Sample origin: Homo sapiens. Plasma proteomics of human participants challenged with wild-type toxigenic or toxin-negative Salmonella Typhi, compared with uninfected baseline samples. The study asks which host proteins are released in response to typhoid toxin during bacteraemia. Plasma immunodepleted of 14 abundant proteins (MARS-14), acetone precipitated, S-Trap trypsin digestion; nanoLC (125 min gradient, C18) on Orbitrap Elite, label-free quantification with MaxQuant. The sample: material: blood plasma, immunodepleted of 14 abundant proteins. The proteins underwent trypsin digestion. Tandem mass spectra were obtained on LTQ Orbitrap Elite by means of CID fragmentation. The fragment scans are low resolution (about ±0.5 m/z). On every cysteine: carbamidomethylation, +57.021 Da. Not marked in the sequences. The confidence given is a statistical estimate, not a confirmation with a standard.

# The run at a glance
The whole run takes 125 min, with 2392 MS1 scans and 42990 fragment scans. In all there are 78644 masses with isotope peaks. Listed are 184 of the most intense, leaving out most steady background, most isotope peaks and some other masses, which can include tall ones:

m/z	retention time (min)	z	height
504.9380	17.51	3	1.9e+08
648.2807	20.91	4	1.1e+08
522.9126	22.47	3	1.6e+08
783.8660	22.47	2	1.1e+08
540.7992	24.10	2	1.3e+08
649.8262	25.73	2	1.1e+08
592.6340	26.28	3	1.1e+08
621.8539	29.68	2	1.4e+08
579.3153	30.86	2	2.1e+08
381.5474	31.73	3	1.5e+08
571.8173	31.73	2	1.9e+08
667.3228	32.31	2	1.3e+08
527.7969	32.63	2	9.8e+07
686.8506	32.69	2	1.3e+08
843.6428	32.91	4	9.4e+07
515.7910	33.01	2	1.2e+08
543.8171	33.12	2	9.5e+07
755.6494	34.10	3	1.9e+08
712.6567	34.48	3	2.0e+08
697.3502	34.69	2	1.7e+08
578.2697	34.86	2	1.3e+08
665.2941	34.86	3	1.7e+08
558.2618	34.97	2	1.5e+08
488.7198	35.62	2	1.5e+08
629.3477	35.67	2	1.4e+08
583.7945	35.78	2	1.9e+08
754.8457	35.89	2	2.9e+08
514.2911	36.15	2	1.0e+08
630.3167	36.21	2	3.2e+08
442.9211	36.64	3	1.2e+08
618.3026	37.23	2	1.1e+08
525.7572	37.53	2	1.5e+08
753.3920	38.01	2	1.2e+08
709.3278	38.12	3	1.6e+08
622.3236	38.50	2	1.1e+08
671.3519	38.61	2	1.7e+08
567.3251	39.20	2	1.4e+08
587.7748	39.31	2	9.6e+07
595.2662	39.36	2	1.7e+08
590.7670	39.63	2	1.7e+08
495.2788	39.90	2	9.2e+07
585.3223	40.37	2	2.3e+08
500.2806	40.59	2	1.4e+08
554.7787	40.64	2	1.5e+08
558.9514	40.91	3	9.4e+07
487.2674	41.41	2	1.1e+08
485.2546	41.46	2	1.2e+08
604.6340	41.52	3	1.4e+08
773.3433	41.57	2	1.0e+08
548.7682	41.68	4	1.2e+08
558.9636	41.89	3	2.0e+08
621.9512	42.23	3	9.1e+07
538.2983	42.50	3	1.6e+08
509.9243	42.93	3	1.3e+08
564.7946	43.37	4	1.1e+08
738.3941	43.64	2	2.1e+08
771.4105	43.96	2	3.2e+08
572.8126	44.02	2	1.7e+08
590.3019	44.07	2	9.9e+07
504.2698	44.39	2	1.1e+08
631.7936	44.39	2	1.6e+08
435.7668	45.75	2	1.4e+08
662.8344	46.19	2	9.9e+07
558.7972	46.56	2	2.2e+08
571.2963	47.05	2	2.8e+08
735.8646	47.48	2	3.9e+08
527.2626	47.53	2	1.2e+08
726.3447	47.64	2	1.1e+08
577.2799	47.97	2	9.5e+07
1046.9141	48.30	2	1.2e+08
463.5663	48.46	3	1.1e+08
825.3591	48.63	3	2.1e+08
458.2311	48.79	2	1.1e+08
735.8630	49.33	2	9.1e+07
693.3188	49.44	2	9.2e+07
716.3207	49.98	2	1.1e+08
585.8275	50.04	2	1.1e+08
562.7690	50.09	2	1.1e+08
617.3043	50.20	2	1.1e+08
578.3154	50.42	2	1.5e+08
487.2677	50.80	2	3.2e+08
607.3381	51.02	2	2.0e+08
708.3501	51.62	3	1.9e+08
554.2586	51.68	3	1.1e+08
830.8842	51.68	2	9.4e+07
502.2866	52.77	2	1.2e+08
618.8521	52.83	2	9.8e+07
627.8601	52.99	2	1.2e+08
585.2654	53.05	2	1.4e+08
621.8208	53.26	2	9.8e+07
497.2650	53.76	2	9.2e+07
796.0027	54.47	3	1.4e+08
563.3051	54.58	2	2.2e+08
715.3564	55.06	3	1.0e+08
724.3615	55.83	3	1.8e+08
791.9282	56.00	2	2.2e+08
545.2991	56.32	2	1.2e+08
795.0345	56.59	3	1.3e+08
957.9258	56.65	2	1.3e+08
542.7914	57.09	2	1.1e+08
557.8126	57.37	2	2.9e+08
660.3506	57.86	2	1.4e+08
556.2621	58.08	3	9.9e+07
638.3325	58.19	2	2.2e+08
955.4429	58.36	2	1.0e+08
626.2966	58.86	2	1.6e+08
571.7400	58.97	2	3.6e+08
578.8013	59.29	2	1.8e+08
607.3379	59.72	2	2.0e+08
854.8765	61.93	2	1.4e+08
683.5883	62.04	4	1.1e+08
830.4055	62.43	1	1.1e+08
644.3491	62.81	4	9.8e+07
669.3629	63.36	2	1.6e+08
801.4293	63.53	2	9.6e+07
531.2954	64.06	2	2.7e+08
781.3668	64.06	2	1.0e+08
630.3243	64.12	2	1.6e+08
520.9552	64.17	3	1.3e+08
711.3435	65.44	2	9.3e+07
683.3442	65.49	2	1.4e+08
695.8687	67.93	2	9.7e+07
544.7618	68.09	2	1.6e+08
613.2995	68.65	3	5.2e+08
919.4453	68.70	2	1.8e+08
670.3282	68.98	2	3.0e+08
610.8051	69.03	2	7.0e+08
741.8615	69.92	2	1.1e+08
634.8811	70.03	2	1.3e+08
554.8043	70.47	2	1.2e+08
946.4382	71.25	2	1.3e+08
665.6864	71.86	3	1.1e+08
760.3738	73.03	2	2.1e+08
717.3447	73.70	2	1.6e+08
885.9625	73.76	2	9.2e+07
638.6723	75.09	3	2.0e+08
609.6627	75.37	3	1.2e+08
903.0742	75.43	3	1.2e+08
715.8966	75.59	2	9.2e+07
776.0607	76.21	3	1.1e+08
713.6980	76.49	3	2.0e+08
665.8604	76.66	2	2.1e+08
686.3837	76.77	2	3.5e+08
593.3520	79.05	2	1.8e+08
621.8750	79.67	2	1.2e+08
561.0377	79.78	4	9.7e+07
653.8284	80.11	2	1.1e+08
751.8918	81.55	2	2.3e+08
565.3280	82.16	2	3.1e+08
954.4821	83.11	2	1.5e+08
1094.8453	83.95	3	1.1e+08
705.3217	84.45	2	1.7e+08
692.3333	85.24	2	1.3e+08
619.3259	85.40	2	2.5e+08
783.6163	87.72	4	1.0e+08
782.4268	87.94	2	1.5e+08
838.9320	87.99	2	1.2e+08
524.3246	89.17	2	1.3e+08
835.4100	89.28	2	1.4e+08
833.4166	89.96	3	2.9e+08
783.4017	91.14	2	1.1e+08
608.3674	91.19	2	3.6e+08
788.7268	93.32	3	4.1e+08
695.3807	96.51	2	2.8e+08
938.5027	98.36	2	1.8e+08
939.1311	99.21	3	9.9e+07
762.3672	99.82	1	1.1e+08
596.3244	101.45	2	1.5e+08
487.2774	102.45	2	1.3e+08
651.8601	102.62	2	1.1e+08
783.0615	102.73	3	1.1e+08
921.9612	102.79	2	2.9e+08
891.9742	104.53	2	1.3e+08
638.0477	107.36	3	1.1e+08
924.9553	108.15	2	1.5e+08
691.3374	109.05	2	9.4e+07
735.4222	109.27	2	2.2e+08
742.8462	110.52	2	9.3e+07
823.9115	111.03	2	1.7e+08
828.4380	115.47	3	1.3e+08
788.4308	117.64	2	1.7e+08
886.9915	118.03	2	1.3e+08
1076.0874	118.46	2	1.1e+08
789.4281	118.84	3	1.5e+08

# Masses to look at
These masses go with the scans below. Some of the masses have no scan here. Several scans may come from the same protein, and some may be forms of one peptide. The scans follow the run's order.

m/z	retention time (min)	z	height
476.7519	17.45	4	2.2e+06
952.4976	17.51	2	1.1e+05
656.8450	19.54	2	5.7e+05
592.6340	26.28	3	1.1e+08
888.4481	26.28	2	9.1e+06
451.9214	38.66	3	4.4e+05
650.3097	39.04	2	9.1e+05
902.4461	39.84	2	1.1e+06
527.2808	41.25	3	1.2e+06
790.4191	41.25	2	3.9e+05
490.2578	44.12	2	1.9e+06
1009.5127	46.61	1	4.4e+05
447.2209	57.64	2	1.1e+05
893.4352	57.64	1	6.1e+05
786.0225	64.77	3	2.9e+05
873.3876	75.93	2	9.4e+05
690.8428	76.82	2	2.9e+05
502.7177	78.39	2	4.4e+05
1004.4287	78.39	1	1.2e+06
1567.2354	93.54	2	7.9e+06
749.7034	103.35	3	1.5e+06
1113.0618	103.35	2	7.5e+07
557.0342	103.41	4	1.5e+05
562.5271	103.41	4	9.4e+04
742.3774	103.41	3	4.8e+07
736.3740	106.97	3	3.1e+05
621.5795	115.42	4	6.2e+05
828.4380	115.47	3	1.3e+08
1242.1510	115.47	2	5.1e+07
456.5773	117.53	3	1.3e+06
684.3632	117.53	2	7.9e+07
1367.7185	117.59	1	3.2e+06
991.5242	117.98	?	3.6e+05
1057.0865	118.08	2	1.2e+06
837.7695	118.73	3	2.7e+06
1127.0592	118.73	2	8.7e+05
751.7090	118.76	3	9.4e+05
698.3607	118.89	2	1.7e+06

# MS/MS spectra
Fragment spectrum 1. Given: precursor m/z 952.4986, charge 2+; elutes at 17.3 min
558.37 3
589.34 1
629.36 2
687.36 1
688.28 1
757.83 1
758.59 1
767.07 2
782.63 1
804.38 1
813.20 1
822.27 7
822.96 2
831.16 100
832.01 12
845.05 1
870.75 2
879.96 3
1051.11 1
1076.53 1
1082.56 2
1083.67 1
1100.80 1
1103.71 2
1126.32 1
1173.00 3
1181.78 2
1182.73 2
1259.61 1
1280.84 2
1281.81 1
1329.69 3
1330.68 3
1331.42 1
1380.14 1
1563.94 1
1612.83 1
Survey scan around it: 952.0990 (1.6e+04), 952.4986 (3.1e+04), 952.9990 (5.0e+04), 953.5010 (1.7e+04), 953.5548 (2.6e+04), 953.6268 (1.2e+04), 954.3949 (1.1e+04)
Fragment annotation: 558.37 (y5), 1280.84 (y12), 831.16 (y16²⁺), 1329.69 (b13-NH3), 1281.81 (y12 13C), 1330.68 (b13-NH3 13C)
Best candidate: QDPPSVVVTSHQAPGEKK
Est. probability: 99%

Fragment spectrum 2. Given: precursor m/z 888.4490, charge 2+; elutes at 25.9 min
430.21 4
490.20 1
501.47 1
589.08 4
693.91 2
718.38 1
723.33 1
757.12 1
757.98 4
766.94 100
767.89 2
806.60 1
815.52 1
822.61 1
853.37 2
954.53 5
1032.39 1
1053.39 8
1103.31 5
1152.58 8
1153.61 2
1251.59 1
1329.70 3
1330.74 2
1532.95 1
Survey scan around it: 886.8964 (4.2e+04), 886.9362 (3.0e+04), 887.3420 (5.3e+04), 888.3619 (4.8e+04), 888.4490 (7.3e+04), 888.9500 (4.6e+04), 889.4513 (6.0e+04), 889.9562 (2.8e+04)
Against scan 1, this peptide measures about 128.10 Da lighter. Moved by the same mass, divided by the ion's charge: that scan's y5 to 430.21 (y4 here), y12 to 1152.58 (y11 here), y16²⁺ to 766.94 (y15²⁺ here).
Fragment annotation: 430.21 (y4), 954.53 (y9), 1053.39 (y10 +V), 1152.58 (y11 +V), 766.94 (y15²⁺), 757.98 (y15-H2O²⁺), 1329.70 (b13-NH3), 1153.61 (y11 13C), 1330.74 (b13-NH3 13C)
Best candidate: QDPPSVVVTSHQAPGEK
Est. probability: 99%

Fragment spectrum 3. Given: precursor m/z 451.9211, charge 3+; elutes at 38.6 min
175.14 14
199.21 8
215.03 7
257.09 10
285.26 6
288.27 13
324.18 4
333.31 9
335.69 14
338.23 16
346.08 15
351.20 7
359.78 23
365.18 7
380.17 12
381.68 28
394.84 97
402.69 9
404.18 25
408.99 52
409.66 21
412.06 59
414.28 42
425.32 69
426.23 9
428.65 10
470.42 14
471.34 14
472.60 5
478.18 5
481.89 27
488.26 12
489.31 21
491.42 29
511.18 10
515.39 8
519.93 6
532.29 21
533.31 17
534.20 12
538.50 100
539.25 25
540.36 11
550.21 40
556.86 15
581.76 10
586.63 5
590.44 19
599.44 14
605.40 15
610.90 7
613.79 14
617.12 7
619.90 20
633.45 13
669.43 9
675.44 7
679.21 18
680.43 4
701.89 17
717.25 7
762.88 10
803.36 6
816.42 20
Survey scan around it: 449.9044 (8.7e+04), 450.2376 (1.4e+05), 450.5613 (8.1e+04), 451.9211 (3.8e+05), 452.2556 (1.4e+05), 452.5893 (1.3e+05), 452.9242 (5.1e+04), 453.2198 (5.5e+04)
Fragment annotation: 175.14 (y1 +R), 288.27 (y2 +L), 425.32 (y3 +H), 538.50 (y4 +L), 675.44 (y5 +H), 338.23 (y5²⁺), 412.06 (y6²⁺ +F), 532.29 (b4), 679.21 (b5 +F), 816.42 (b6 +H), 408.99 (b6²⁺), 590.44 (b9²⁺ +LHL), 515.39 (b4-NH3), 426.23 (y3 13C)
Best candidate: VFREFHLHLR
Est. probability: 99%

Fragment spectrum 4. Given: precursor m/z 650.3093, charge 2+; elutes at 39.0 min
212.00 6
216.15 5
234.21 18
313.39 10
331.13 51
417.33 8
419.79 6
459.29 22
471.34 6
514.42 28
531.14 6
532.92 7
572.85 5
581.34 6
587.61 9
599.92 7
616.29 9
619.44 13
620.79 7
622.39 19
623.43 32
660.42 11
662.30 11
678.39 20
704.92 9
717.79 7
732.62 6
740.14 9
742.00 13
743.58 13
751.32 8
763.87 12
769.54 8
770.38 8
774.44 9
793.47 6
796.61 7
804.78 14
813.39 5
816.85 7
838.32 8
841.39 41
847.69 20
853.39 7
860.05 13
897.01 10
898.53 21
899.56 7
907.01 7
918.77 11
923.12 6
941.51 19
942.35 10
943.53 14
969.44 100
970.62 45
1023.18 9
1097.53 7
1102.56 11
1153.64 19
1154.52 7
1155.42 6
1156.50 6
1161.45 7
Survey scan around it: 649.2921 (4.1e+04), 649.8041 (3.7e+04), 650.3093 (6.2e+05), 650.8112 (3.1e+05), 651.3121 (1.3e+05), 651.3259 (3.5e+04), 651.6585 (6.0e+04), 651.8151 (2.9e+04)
Fragment annotation: 234.21 (y2 +SK), 331.13 (y3 +P), 459.29 (y5 +GA), 622.39 (y6 +Y), 769.54 (y7 +F), 678.39 (b5), 841.39 (b6 +Y), 898.53 (b7 +G), 969.44 (b8 +A), 1153.64 (b10 +PS), 216.15 (y2-H2O), 1097.53 (y10-H2O), 514.42 (b4-NH3), 660.42 (b5-H2O), 813.39 (a6), 941.51 (a8), 899.56 (b7 13C), 970.62 (b8 13C), 1154.52 (b10 13C)
Best candidate: [+27.9949]-RCSVFYGAPSK
Est. probability: 85%
Also possible: RCS[+27.9949]VFYGAPSK (5%)
The site of the modification is ambiguous.

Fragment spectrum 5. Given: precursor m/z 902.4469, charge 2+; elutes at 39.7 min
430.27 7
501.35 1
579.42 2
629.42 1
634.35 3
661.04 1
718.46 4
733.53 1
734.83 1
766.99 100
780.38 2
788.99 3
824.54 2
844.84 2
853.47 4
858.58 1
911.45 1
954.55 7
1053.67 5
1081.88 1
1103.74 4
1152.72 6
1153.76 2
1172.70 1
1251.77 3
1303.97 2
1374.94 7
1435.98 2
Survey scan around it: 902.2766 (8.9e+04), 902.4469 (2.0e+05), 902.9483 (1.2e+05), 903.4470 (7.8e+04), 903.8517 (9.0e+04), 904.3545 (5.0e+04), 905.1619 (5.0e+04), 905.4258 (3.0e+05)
Compared with scan 2, the neutral mass is about 28.00 Da heavier. Recurring here: that scan's y4, y9, y10, y11 and y15²⁺.
Fragment annotation: 430.27 (y4), 501.35 (y5 +A), 629.42 (y6 +Q), 853.47 (y8 +SH), 954.55 (y9 +T), 1053.67 (y10 +V), 1152.72 (y11 +V), 1251.77 (y12 +V), 718.46 (y14²⁺ +PS), 766.99 (y15²⁺ +P), 1374.94 (b13), 634.35 (b6-H2O), 579.42 (b11-H2O²⁺), 1153.76 (y11 13C)
Best candidate: [+27.9949]-QDPPSVVVTSHQAPGEK
Est. probability: 85%

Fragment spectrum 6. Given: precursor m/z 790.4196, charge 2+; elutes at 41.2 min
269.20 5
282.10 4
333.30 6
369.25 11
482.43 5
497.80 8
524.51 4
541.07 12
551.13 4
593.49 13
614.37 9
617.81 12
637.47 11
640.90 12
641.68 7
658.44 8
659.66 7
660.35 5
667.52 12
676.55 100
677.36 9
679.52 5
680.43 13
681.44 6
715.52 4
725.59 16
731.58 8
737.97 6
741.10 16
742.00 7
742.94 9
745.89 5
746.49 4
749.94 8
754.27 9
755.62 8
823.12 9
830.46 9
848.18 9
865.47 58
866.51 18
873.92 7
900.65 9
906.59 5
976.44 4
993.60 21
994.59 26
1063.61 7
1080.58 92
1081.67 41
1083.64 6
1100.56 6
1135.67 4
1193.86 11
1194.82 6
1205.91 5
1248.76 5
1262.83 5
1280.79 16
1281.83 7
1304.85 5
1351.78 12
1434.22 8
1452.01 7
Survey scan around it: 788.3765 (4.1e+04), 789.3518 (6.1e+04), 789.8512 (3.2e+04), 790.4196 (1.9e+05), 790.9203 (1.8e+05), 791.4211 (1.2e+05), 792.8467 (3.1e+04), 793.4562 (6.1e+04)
Fragment annotation: 333.30 (y3 +GEK), 593.49 (y5 +FL), 680.43 (y6 +S), 865.47 (y8 +AN), 993.60 (y9 +K), 1080.58 (y10 +S), 541.07 (y10²⁺), 1193.86 (y11 +I), 1280.79 (y12 +S), 640.90 (y12²⁺), 1351.78 (y13 +A), 676.55 (y13²⁺), 741.10 (y14²⁺ +E), 715.52 (b7), 900.65 (b9 +AN), 1304.85 (b13), 1063.61 (y10-NH3), 1262.83 (y12-H2O), 667.52 (y13-H2O²⁺), 282.10 (b3-H2O), 369.25 (b4-H2O), 482.43 (b5-H2O), 681.44 (y6 13C), 866.51 (y8 13C), 1081.67 (y10 13C), 1194.82 (y11 13C), 1281.83 (y12 13C)
Best candidate: VEASISKANSFLGEK
Est. probability: 99%

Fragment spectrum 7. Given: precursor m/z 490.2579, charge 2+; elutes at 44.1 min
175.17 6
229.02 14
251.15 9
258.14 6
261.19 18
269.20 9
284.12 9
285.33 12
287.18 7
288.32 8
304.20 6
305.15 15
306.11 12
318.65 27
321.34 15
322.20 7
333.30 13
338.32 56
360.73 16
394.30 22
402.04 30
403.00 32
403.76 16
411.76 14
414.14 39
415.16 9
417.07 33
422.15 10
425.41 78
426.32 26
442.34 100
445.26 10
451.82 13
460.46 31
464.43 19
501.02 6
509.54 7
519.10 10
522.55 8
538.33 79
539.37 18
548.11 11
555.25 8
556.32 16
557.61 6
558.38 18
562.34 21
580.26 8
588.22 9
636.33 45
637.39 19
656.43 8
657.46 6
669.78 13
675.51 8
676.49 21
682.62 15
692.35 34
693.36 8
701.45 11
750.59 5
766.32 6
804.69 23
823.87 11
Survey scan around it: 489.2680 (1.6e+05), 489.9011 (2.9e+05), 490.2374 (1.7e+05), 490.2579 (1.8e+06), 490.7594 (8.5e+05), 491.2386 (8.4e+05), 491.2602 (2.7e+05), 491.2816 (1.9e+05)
Relative to scan 3, the neutral mass is about 374.24 Da lighter. Recurring here: scan 3's y1, y2, y3, y4, y5 and y5²⁺. Shifted by that mass: scan 3's b5 to 305.15 (b2 here), b6 to 442.34 (b3 here).
Fragment annotation: 175.17 (y1 +R), 288.32 (y2 +L), 425.41 (y3 +H), 538.33 (y4 +L), 675.51 (y5 +H), 338.32 (y5²⁺), 305.15 (b2 +[+27.9949]-EF), 442.34 (b3 +H), 555.25 (b4 +L), 692.35 (b5 +H), 287.18 (b2-H2O), 414.14 (a3), 426.32 (y3 13C), 539.37 (y4 13C), 693.36 (b5 13C)
Best candidate: [+27.9949]-EFHLHLR
Est. probability: 85%

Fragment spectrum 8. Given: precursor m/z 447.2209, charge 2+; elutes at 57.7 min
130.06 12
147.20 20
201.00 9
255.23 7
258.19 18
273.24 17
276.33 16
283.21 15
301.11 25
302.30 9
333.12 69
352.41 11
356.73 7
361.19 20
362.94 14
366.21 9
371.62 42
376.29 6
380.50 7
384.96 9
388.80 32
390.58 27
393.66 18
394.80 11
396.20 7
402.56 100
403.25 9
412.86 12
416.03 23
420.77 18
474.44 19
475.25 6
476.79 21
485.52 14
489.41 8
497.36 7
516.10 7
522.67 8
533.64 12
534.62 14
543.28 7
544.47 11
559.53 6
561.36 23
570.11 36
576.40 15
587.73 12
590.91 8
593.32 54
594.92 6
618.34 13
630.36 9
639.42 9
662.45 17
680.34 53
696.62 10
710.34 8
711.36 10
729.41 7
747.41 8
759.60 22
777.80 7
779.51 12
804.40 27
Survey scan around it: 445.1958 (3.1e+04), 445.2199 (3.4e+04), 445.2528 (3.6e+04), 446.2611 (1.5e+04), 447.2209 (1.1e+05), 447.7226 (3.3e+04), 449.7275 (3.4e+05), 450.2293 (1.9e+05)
Against scan 6, this peptide measures about 686.40 Da lighter. The peaks in common include that scan's y3, y5 and y6. Moved by the same mass: that scan's b13 to 618.34 (b6 here).
Fragment annotation: 147.20 (y1 +K), 276.33 (y2 +E), 333.12 (y3 +G), 593.32 (y5 +FL), 680.34 (y6 +S), 301.11 (b3 +[+27.9949]-ANS), 561.36 (b5 +FL), 618.34 (b6 +G), 747.41 (b7 +E), 130.06 (y1-NH3), 258.19 (y2-H2O), 388.80 (y7-H2O²⁺), 283.21 (b3-H2O), 543.28 (b5-H2O), 729.41 (b7-H2O), 273.24 (a3)
Best candidate: [+27.9949]-ANSFLGEK
Est. probability: 85%

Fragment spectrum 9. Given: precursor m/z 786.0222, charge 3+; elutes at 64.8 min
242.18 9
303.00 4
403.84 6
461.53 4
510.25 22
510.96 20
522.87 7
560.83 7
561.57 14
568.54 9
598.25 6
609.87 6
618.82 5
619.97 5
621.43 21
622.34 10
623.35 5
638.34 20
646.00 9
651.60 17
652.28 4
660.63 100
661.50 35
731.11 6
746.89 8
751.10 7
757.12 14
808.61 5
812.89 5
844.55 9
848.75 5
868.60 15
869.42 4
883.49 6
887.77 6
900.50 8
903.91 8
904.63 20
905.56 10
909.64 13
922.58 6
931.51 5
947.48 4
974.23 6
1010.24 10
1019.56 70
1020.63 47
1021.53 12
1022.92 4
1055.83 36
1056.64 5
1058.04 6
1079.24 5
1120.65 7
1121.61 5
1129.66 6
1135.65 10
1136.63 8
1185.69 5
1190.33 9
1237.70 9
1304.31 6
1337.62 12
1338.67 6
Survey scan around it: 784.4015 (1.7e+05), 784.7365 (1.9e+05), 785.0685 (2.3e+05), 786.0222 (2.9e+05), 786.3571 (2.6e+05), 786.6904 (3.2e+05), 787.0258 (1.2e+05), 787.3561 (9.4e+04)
Fragment annotation: 808.61 (y6), 922.58 (y7 +N), 1019.56 (y8 +P), 510.25 (y8²⁺), 1120.65 (y9 +T), 560.83 (y9²⁺), 868.60 (y14²⁺), 1058.04 (y18²⁺), 242.18 (b2 +[+27.9949]-GR), 621.43 (b6), 904.63 (b8 +PW), 1135.65 (b10 +CA), 568.54 (b10²⁺), 618.82 (b11²⁺ +T), 1337.62 (b12 +T), 609.87 (b11-H2O²⁺), 660.63 (b12-H2O²⁺), 622.34 (b6 13C), 905.56 (b8 13C), 1020.63 (y8 13C), 1121.61 (y9 13C), 1136.63 (b10 13C), 1338.67 (b12 13C)
Best candidate: [+27.9949]-GRPGPQPWCATTPNFDQDQR
Est. probability: 75%

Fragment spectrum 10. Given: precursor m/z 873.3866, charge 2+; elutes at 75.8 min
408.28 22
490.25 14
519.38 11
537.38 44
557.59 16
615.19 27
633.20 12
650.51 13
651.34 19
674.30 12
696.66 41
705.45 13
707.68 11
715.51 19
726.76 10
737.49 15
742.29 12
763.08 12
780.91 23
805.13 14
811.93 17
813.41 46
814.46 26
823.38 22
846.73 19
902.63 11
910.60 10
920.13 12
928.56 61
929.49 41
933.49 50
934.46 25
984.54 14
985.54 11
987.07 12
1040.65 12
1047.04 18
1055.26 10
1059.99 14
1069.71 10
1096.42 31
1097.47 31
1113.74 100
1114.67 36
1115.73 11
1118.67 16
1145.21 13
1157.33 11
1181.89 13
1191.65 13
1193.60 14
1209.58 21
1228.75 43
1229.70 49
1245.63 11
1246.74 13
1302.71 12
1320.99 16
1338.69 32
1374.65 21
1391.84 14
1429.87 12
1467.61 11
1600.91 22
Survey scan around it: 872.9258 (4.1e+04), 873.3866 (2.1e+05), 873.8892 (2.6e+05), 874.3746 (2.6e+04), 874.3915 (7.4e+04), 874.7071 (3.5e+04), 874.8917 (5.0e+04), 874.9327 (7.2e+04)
Fragment annotation: 408.28 (y3 +FNK), 537.38 (y4 +E), 650.51 (y5 +I), 813.41 (y6 +Y), 928.56 (y7 +D), 1113.74 (y9 +GK), 557.59 (y9²⁺), 1228.75 (y10 +D), 1391.84 (y11 +Y), 696.66 (y11²⁺), 633.20 (b4), 933.49 (b7 +GKD), 1096.42 (b8 +Y), 1209.58 (b9 +I), 1338.69 (b10 +E), 519.38 (y4-H2O), 1191.65 (b9-H2O), 1467.61 (b11-H2O), 490.25 (a3), 615.19 (y10²⁺ or b4-H2O), 814.46 (y6 13C), 929.49 (y7 13C), 934.46 (b7 13C), 1114.67 (y9 13C)
Best candidate: [+27.9949]-YYYDGKDYIEFNK
Est. probability: 85%

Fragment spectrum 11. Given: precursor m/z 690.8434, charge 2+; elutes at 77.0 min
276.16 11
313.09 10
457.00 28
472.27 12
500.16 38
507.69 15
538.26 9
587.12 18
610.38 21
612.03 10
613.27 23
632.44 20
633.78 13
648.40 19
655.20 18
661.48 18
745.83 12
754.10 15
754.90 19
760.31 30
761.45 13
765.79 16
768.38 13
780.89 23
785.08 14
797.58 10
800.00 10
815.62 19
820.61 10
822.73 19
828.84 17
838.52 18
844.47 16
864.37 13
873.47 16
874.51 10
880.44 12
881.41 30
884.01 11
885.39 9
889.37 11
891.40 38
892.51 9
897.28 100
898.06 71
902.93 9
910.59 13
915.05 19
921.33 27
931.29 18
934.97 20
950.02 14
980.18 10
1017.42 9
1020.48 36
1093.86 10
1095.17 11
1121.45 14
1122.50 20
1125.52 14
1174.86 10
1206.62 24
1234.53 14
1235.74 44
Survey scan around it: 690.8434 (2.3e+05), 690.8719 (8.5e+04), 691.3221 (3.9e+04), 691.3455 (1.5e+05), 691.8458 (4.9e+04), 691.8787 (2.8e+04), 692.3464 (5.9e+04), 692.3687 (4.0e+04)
Fragment annotation: 768.38 (y6), 881.41 (y7 +I), 1125.52 (y9 +ED), 500.16 (b4), 613.27 (b5 +I), 760.31 (b6 +F), 891.40 (b7 +M), 1020.48 (b8 +E), 1121.45 (b9 +T), 1234.53 (b10 +L), 864.37 (y7-NH3), 472.27 (y4-H2O or a4), 761.45 (b6 13C), 892.51 (b7 13C)
Best candidate: [+27.9949]-AREDIFMETLK
Est. probability: 65%

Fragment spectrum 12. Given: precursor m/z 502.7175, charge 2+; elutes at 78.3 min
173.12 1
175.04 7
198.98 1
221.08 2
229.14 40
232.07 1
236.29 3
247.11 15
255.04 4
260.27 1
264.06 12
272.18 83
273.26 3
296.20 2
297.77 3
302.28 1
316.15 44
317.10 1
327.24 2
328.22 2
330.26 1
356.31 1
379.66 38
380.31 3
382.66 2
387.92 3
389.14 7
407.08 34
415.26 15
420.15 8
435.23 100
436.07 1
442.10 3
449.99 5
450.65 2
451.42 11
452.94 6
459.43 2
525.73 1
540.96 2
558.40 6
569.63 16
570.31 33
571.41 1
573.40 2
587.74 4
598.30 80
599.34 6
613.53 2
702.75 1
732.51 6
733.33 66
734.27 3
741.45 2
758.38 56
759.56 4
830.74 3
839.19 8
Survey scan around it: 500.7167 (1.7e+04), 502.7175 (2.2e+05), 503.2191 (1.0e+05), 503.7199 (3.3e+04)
Fragment annotation: 175.04 (y1 +R), 272.18 (y2 +P), 435.23 (y3 +Y), 598.30 (y4 +Y), 758.38 (y5 +C), 379.66 (y5²⁺), 415.26 (y6²⁺ +A), 247.11 (b2 +[+27.9949]-FA), 407.08 (b3 +C), 570.31 (b4 +Y), 733.33 (b5 +Y), 229.14 (b2-H2O), 389.14 (b3-H2O), 436.07 (y3 13C), 571.41 (b4 13C), 599.34 (y4 13C), 734.27 (b5 13C), 759.56 (y5 13C)
Best candidate: [+27.9949]-FACYYPR
Est. probability: 90%

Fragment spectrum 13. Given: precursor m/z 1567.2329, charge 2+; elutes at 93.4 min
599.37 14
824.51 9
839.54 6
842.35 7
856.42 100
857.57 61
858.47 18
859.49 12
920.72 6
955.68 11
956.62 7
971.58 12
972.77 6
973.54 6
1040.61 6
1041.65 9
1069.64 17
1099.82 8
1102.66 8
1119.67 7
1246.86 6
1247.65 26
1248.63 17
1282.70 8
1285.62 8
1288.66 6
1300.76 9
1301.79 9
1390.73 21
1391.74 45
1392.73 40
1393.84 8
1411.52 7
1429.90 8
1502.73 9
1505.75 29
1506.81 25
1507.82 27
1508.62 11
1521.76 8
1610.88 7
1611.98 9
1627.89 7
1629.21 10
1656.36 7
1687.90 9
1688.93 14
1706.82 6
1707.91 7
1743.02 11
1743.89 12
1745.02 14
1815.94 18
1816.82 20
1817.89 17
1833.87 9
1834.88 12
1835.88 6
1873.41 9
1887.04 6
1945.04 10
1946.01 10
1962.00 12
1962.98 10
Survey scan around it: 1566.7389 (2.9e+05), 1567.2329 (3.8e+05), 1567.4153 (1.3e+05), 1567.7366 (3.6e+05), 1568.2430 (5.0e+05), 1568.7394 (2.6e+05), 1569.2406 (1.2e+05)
Fragment annotation: 599.37 (y5), 856.42 (y7 +PC), 971.58 (y8 +D), 1247.65 (y10 +FQ[+0.9840]), 1391.74 (y12 +GS), 1833.87 (y16), 1962.00 (y17 +Q), 859.49 (b7), 1300.76 (b11), 1627.89 (b14 +QQA), 1743.02 (b15 +D), 1887.04 (b17 +GS), 839.54 (y7-NH3), 1687.90 (y15-H2O), 1815.94 (y16-H2O), 842.35 (b7-NH3), 955.68 (b8-NH3), 1282.70 (b11-H2O), 1610.88 (b14-NH3), 857.57 (y7 13C), 956.62 (b8-NH3 13C), 972.77 (y8 13C), 1248.63 (y10 13C), 1301.79 (b11 13C), 1392.73 (y12 13C), 1611.98 (b14-NH3 13C), 1743.89 (b15 13C), 1816.82 (y16-H2O 13C), 1834.88 (y16 13C), 1962.98 (y17 13C)
Best candidate: LQETSNWLLSQQQADGSFQ[+0.9840]DPCPVLDR
Est. probability: 60%
Also possible: LQETSNWLLSQQ[+0.9840]QADGSFQDPCPVLDR (15%); LQETSNWLLSQQQ[+0.9840]ADGSFQDPCPVLDR (5%)
The site of the modification is ambiguous.

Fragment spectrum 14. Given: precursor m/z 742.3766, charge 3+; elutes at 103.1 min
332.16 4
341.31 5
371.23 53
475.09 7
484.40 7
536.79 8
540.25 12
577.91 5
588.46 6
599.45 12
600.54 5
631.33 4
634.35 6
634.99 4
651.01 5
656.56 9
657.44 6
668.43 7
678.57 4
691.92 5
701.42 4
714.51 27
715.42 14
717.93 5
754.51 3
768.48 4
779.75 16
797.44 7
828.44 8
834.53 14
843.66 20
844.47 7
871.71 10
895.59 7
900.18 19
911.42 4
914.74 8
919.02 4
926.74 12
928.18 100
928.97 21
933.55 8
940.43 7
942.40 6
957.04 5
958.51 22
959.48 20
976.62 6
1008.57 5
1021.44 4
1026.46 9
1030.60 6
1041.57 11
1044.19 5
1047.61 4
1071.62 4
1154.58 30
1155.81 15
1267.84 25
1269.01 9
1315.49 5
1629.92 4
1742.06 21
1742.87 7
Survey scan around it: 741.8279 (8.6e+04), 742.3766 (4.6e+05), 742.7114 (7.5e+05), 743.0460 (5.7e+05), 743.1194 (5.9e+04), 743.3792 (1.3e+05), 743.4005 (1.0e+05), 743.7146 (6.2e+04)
Fragment annotation: 371.23 (y3 +PVR), 484.40 (y4 +I), 599.45 (y5 +D), 714.51 (y6 +D), 958.51 (y8 +DE), 1071.62 (y9 +I), 779.75 (y13²⁺), 900.18 (y15²⁺ +LQ), 1021.44 (y17²⁺ +EI), 540.25 (b5), 668.43 (b6 +Q), 797.44 (b7 +E), 926.74 (b8 +E), 1041.57 (b9 +D), 1154.58 (b10 +L), 577.91 (b10²⁺), 1267.84 (b11 +I), 634.35 (b11²⁺), 691.92 (b12²⁺ +D), 1742.06 (b15 +EDD), 871.71 (b15²⁺), 928.18 (b16²⁺ +I), 976.62 (b17²⁺ +P), 1026.46 (b18²⁺ +V), 834.53 (y14-H2O²⁺), 919.02 (b16-H2O²⁺), 843.66 (y14²⁺ or y7), 600.54 (y5 13C), 715.42 (y6 13C), 1269.01 (b11 13C), 1742.87 (b15 13C)
Best candidate: ALEILQEEDLIDEDDIPVR
Est. probability: 99%

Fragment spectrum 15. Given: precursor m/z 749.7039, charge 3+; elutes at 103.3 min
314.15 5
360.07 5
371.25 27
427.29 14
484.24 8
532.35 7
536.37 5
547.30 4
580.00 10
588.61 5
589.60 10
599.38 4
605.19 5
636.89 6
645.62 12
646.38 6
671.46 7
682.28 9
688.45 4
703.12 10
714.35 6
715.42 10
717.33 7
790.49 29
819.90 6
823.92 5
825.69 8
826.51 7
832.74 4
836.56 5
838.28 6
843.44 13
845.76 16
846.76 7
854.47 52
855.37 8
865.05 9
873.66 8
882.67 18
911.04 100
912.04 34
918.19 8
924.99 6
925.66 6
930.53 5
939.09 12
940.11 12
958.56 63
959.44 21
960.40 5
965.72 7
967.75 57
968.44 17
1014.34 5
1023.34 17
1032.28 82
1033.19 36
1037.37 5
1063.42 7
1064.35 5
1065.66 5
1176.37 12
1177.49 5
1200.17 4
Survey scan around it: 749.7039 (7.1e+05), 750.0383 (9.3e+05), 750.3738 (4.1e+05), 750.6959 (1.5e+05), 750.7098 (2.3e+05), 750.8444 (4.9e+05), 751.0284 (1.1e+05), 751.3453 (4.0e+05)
Compared with scan 14, this peptide measures about 21.98 Da heavier. Shared peaks include scan 14's y3, y4, y5, y6 and y8. Shifted by that mass, divided by the ion's charge: that scan's b9 to 1063.42, b11²⁺ to 645.62, b12²⁺ to 703.12, b15²⁺ to 882.67, b16²⁺ to 939.09.
Fragment annotation: 371.25 (y3 +PVR), 484.24 (y4 +I), 599.38 (y5 +D), 714.35 (y6 +D), 843.44 (y7 +E), 958.56 (y8 +D), 536.37 (y9²⁺ +I), 790.49 (y13²⁺), 854.47 (y14²⁺ +Q), 911.04 (y15²⁺ +L), 967.75 (y16²⁺ +I), 1032.28 (y17²⁺ +E), 314.15 (b3 +ALE), 427.29 (b4 +I), 1063.42 (b9), 532.35 (b9²⁺), 645.62 (b11²⁺ +LI), 703.12 (b12²⁺ +D), 882.67 (b15²⁺ +EDD), 939.09 (b16²⁺ +I), 580.00 (b10-H2O²⁺), 959.44 (y8 13C), 1064.35 (b9 13C)
Best candidate: ALEILQEEDLIDEDDIPVR with a sodium ion in place of a proton (+21.982 Da); the site is not settled
Est. probability: 90%

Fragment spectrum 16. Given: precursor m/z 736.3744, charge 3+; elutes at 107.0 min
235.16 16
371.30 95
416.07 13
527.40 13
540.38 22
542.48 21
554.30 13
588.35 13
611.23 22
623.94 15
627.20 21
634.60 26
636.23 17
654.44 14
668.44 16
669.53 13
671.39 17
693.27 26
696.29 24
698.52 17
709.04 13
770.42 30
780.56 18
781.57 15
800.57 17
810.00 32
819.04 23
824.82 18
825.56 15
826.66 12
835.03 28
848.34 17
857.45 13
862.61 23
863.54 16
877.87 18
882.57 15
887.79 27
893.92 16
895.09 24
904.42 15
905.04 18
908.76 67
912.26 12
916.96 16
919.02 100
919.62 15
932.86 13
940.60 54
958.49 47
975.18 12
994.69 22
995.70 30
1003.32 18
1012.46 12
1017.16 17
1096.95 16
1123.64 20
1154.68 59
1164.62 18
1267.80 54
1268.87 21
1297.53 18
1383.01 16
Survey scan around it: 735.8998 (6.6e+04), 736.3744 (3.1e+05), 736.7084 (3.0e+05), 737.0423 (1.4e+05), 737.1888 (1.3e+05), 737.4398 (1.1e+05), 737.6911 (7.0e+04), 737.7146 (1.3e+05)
Fragment annotation: 371.30 (y3 +PVR), 696.29 (y6 +D[-18.0106]DI), 825.56 (y7 +E), 940.60 (y8 +D), 527.40 (y9²⁺ +I), 770.42 (y13²⁺), 540.38 (b5), 668.44 (b6 +Q), 1154.68 (b10), 1267.80 (b11 +I), 634.60 (b11²⁺), 862.61 (b15²⁺), 919.02 (b16²⁺ +I), 1017.16 (b18²⁺ +PV), 958.49 (b17-H2O²⁺), 1268.87 (b11 13C)
Best candidate: ALEILQEEDLIDED[-18.0106]DIPVR
Est. probability: 20%
Also possible: ALEILQEEDLIDEDD[-18.0106]IPVR (20%)
The site of the modification is ambiguous.

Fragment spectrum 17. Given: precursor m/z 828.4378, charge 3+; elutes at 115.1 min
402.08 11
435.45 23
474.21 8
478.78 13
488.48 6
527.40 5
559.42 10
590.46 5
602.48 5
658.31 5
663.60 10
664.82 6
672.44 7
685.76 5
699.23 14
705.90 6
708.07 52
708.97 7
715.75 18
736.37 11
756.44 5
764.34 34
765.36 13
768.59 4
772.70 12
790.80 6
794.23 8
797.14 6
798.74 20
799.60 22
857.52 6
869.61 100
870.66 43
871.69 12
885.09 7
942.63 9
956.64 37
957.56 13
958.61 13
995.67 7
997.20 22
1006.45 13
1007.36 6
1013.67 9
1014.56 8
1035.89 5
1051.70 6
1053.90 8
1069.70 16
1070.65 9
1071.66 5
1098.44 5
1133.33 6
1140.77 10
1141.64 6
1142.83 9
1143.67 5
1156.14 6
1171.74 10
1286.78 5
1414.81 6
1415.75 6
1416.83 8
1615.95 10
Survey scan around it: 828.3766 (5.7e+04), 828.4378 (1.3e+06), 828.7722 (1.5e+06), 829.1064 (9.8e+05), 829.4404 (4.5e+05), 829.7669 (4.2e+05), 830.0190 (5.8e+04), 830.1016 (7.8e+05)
Fragment annotation: 488.48 (y4), 559.42 (y5 +A), 772.70 (y8 +GGV), 869.61 (y9 +P), 435.45 (y9²⁺), 956.64 (y10 +S), 478.78 (y10²⁺), 1069.70 (y11 +L), 1140.77 (y12 +A), 736.37 (y16²⁺), 474.21 (b5), 1013.67 (b10), 1286.78 (b13 +GSE), 672.44 (b14²⁺ +G), 1414.81 (b15 +A), 764.34 (b16²⁺ +L), 885.09 (b19²⁺ +SPG), 1051.70 (y11-H2O), 590.46 (y13-H2O²⁺), 1133.33 (y24-H2O²⁺), 995.67 (b10-H2O), 663.60 (b14-H2O²⁺), 870.66 (y9 13C), 957.56 (y10 13C), 1014.56 (b10 13C), 1141.64 (y12 13C)
Best candidate: VTASDPLDTLGSEGALSPGGVASLLR
Est. probability: 99%

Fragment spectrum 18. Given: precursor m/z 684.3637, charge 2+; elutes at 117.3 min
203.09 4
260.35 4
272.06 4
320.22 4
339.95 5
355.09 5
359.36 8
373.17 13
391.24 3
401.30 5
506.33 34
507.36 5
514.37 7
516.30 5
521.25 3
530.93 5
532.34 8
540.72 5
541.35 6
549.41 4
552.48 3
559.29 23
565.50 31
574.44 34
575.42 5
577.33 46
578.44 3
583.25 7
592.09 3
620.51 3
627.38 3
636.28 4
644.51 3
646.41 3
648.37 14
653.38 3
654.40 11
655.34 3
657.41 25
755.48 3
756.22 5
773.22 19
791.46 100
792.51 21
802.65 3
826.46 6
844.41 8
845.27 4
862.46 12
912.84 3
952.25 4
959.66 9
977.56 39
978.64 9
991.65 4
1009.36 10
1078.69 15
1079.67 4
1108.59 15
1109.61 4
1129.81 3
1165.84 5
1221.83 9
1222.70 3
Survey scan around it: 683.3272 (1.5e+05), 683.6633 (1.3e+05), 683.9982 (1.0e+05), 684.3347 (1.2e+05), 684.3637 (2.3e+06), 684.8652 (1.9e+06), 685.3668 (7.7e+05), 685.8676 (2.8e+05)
Fragment annotation: 260.35 (y2 +LK), 359.36 (y3 +V), 506.33 (y4 +F), 339.95 (y6²⁺ +TA), 977.56 (y8 +WL), 1078.69 (y9 +T), 1165.84 (y10 +S), 203.09 (b2 +DS), 391.24 (b4 +ST), 862.46 (b8), 1009.36 (b9 +F), 1108.59 (b10 +V), 1221.83 (b11 +L), 959.66 (y8-H2O), 574.44 (y10-H2O²⁺), 272.06 (b3-H2O), 373.17 (b4-H2O), 559.29 (b5-H2O), 773.22 (b7-H2O), 844.41 (b8-H2O), 549.41 (a5), 577.33 (y5 or b5), 791.46 (y7 or b7), 507.36 (y4 13C), 845.27 (b8-H2O 13C), 978.64 (y8 13C), 1079.67 (y9 13C), 1109.61 (b10 13C), 1222.70 (b11 13C)
Best candidate: DSSTWLTAFVLK
Est. probability: 99%

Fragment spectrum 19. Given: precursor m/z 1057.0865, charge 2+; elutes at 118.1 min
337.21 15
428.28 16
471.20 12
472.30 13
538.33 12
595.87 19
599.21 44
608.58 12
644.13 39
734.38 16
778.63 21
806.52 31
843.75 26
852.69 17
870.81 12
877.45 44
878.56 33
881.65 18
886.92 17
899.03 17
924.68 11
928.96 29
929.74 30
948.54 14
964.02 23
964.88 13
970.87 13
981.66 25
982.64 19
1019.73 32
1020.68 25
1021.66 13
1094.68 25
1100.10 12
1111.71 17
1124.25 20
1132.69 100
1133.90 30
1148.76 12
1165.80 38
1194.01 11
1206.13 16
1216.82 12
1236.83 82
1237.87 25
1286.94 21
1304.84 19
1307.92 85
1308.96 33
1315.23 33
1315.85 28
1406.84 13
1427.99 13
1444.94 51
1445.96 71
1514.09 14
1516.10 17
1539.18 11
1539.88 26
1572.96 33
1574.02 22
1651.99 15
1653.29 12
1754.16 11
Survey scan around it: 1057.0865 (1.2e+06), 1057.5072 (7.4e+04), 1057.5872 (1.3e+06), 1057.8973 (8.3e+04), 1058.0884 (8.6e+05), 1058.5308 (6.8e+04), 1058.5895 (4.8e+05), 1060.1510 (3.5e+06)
Fragment annotation: 981.66 (y9), 1094.68 (y10 +I), 1165.80 (y11 +A), 1236.83 (y12 +A), 1307.92 (y13 +A), 1444.94 (y14 +H), 1572.96 (y16 +GA), 843.75 (y17²⁺ +L), 428.28 (b5), 806.52 (b9), 877.45 (b10 +A), 948.54 (b11 +A), 1019.73 (b12 +A), 1132.69 (b13 +I), 1304.84 (b15 +TA), 1651.99 (b18 +YAL), 1148.76 (y11-NH3), 982.64 (y9 13C), 1020.68 (b12 13C), 1237.87 (y12 13C), 1308.96 (y13 13C), 1574.02 (y16 13C)
Best candidate: AS[+27.9949]AGLLGAHAAAITAYALTLTK
Est. probability: 65%
Also possible: [+27.9949]-ASAGLLGAHAAAITAYALTLTK (20%)
The site of the modification is ambiguous.

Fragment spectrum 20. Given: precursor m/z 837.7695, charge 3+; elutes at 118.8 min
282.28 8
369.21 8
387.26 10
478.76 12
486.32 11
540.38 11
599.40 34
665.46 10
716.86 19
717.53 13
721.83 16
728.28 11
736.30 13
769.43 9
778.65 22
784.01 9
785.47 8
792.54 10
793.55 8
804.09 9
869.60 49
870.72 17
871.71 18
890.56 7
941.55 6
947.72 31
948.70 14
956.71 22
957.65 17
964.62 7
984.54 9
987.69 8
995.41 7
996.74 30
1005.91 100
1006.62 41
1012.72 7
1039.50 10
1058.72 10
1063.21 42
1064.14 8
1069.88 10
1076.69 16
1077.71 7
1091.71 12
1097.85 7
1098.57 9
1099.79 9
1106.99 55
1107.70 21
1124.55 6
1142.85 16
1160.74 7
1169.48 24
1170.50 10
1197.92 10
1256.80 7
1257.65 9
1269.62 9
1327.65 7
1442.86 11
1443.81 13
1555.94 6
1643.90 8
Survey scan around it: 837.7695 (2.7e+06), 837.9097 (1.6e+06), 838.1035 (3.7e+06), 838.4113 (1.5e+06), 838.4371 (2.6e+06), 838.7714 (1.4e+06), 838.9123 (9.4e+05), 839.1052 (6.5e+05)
Fragment annotation: 869.60 (y9), 956.71 (y10 +S), 1069.88 (y11 +L), 1197.92 (y13 +GA), 736.30 (y16²⁺ +GSE), 792.54 (y17²⁺ +L), 1005.91 (y21²⁺), 1063.21 (y22²⁺ +D), 1106.99 (y23²⁺ +S), 387.26 (b4), 1098.57 (b11), 1442.86 (b15), 721.83 (b15²⁺), 1555.94 (b16 +L), 778.65 (b16²⁺), 1012.72 (b22²⁺), 1169.48 (b25²⁺ +SLL), 996.74 (y21-H2O²⁺), 1097.85 (y23-H2O²⁺), 282.28 (b3-H2O), 369.21 (b4-H2O), 769.43 (b16-H2O²⁺), 599.40 (b6 or y13²⁺), 957.65 (y10 13C)
Best candidate: [+27.9949]-VTASDPLDTLGSEGALSPGGVASLLR
Est. probability: 35%

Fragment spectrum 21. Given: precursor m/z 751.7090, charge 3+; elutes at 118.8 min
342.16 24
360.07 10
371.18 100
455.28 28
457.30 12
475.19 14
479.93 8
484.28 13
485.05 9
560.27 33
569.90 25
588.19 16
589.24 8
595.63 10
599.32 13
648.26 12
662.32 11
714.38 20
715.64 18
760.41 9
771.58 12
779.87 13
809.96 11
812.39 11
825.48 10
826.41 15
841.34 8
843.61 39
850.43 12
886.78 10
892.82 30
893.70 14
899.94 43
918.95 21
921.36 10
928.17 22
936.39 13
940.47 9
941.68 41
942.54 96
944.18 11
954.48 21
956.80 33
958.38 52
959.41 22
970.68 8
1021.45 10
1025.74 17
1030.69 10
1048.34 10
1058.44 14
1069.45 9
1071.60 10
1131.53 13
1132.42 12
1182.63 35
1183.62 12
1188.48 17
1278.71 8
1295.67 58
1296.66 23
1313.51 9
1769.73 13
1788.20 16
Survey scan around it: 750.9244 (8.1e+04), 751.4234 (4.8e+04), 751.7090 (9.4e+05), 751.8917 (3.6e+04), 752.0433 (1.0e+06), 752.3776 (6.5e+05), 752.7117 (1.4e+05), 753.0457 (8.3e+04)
Compared with scan 14, this peptide measures about 28.00 Da heavier. Recurring here: scan 14's y4, y5, y6, y8, y9, y13²⁺, y15²⁺ and y17²⁺. Moved by the same mass: scan 14's b7 to 825.48, b8 to 954.48, b9 to 1069.45, b10 to 1182.63, b11 to 1295.67.
Fragment annotation: 371.18 (y3 +PVR), 484.28 (y4 +I), 599.32 (y5 +D), 714.38 (y6 +D), 958.38 (y8 +DE), 479.93 (y8²⁺), 1071.60 (y9 +I), 779.87 (y13²⁺), 843.61 (y14²⁺ +Q), 899.94 (y15²⁺ +L), 956.80 (y16²⁺ +I), 1021.45 (y17²⁺ +E), 342.16 (b3 +[+27.9949]-ALE), 455.28 (b4 +I), 825.48 (b7 +LQE), 954.48 (b8 +E), 1069.45 (b9 +D), 1182.63 (b10 +L), 1295.67 (b11 +I), 648.26 (b11²⁺), 1769.73 (b15), 941.68 (b16²⁺ +I), 826.41 (y7-NH3), 940.47 (y8-H2O), 936.39 (b8-H2O), 959.41 (y8 13C), 1183.62 (b10 13C), 1296.66 (b11 13C)
Best candidate: [+27.9949]-ALEILQEEDLIDEDDIPVR
Est. probability: 85%

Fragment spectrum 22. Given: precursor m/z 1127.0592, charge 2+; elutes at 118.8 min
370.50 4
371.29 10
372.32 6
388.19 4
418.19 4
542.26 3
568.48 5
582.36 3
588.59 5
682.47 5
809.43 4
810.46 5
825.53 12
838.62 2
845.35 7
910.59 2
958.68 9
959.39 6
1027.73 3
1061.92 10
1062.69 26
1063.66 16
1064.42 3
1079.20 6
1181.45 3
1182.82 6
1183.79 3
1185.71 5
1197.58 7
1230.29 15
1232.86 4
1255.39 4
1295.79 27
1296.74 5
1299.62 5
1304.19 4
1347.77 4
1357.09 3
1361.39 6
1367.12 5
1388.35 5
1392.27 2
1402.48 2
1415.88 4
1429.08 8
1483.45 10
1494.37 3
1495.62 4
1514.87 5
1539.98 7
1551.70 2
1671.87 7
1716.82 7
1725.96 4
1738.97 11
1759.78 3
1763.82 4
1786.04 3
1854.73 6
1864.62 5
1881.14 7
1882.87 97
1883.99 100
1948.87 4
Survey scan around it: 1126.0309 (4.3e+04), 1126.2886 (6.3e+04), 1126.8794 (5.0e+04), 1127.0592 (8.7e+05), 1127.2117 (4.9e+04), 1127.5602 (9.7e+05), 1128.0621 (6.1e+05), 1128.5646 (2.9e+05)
Fragment annotation: 371.29 (y3 +PVR), 958.68 (y8), 568.48 (b5), 825.53 (b7 +QE), 1182.82 (b10 +EDL), 1295.79 (b11 +I), 1882.87 (b16), 1183.79 (b10 13C), 1296.74 (b11 13C), 1883.99 (b16 13C)
Best candidate: [+27.9949]-ALEILQEEDLIDEDDIPVR
Est. probability: 40%

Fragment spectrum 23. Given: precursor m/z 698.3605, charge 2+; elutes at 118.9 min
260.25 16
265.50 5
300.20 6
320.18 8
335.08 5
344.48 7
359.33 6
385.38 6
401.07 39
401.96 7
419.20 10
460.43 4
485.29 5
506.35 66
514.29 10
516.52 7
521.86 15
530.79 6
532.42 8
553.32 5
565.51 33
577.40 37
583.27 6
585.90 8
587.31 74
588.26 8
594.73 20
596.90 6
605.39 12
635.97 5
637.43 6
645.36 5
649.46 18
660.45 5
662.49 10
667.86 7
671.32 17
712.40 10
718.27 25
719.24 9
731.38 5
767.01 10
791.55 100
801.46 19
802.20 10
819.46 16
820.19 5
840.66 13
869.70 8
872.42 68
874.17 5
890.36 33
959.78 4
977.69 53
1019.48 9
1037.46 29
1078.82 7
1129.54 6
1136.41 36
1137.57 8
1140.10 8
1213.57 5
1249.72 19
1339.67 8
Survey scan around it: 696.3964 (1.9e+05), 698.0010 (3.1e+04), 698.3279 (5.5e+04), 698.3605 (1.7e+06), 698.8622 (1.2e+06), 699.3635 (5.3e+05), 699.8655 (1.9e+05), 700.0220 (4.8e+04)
Against scan 18, this peptide measures about 27.99 Da heavier. The peaks in common include scan 18's y2, y3, y4, y8 and y9. Moved by the same mass: that scan's b4 to 419.20, b8 to 890.36, b9 to 1037.46, b10 to 1136.41, b11 to 1249.72.
Fragment annotation: 260.25 (y2 +LK), 359.33 (y3 +V), 506.35 (y4 +F), 577.40 (y5 +A), 791.55 (y7 +LT), 977.69 (y8 +W), 1078.82 (y9 +T), 419.20 (b4), 605.39 (b5 +W), 718.27 (b6 +L), 819.46 (b7 +T), 890.36 (b8 +A), 1037.46 (b9 +F), 1136.41 (b10 +V), 1249.72 (b11 +L), 660.45 (y6-H2O), 300.20 (b3-H2O), 401.07 (b4-H2O), 587.31 (b5-H2O), 801.46 (b7-H2O), 872.42 (b8-H2O), 1019.48 (b9-H2O), 401.96 (b4-H2O 13C), 588.26 (b5-H2O 13C), 719.24 (b6 13C), 1137.57 (b10 13C)
Best candidate: [+27.9949]-DSSTWLTAFVLK
Est. probability: 85%

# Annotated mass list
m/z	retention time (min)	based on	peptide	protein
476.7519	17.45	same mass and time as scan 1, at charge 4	QDPPSVVVTSHQAPGEKK	AZGP1
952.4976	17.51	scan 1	QDPPSVVVTSHQAPGEKK	AZGP1
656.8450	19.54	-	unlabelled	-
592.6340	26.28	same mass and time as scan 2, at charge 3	QDPPSVVVTSHQAPGEK	AZGP1
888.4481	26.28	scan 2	QDPPSVVVTSHQAPGEK	AZGP1
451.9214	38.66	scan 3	VFREFHLHLR	C4A (or a close relative)
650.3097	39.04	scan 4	[+27.9949]-RCSVFYGAPSK (site uncertain)	C4A (or a close relative)
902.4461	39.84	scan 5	[+27.9949]-QDPPSVVVTSHQAPGEK	AZGP1
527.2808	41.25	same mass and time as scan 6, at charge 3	VEASISKANSFLGEK	C4A
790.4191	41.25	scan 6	VEASISKANSFLGEK	C4A
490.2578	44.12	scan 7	[+27.9949]-EFHLHLR	C4A (or a close relative)
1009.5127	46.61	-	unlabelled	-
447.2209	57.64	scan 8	[+27.9949]-ANSFLGEK	C4A
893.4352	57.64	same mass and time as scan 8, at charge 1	[+27.9949]-ANSFLGEK	C4A
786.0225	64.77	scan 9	[+27.9949]-GRPGPQPWCATTPNFDQDQR (uncertain)	F12, if the peptide is right
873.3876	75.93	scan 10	[+27.9949]-YYYDGKDYIEFNK	AZGP1
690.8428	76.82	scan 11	[+27.9949]-AREDIFMETLK (uncertain)	AZGP1, if the peptide is right
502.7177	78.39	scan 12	[+27.9949]-FACYYPR	C4A (or a close relative)
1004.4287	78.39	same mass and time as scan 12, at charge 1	[+27.9949]-FACYYPR	C4A (or a close relative)
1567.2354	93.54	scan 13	LQETSNWLLSQQQADGSFQ[+0.9840]DPCPVLDR (site uncertain)	C4A
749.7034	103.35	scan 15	ALEILQEEDLIDEDDIPVR + a sodium ion in place of a proton (+21.982 Da) (site open)	C4A (or a close relative)
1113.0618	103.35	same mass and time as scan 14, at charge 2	ALEILQEEDLIDEDDIPVR	C4A (or a close relative)
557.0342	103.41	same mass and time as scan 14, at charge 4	ALEILQEEDLIDEDDIPVR	C4A (or a close relative)
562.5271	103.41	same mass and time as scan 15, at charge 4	ALEILQEEDLIDEDDIPVR with a sodium ion in place of a proton (+21.982 Da); the site is not settled	C4A (or a close relative)
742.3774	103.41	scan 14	ALEILQEEDLIDEDDIPVR	C4A (or a close relative)
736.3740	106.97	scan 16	ALEILQEEDLIDED[-18.0106]DIPVR (only a guess)	C4A (or a close relative), if the peptide is right
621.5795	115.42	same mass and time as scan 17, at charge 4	VTASDPLDTLGSEGALSPGGVASLLR	C4A (or a close relative)
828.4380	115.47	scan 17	VTASDPLDTLGSEGALSPGGVASLLR	C4A (or a close relative)
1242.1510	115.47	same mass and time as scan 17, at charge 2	VTASDPLDTLGSEGALSPGGVASLLR	C4A (or a close relative)
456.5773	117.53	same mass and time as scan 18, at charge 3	DSSTWLTAFVLK	C4A
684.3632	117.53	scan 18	DSSTWLTAFVLK	C4A
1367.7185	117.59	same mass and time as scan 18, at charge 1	DSSTWLTAFVLK	C4A
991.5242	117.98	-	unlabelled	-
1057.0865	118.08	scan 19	AS[+27.9949]AGLLGAHAAAITAYALTLTK (site uncertain)	C4A (or a close relative)
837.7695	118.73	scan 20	[+27.9949]-VTASDPLDTLGSEGALSPGGVASLLR (only a guess)	C4A (or a close relative), if the peptide is right
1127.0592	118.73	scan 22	[+27.9949]-ALEILQEEDLIDEDDIPVR (only a guess)	C4A (or a close relative), if the peptide is right
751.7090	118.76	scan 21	[+27.9949]-ALEILQEEDLIDEDDIPVR	C4A (or a close relative)
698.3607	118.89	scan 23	[+27.9949]-DSSTWLTAFVLK	C4A

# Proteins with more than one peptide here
- Scans 1, 2, 5 and 10: 3 peptides of Zinc-alpha-2-glycoprotein (AZGP1, P25311). These scans cover residues 137-149 and 204-221 of its 298 residues. Scan 11 may belong here too.
- Scans 3, 4, 6, 7, 8, 12, 13, 14, 15, 17, 18, 19, 21 and 23: 11 peptides of Complement C4-A (C4A, P0C0L4). These scans cover residues 757-775, 829-838, 980-1005, 1073-1084, 1100-1126, 1168-1204, 1565-1575 and 1616-1622 of its 1744 residues. 7 of the peptides could also come from a close relative. Scans 16, 20 and 22 may belong here too.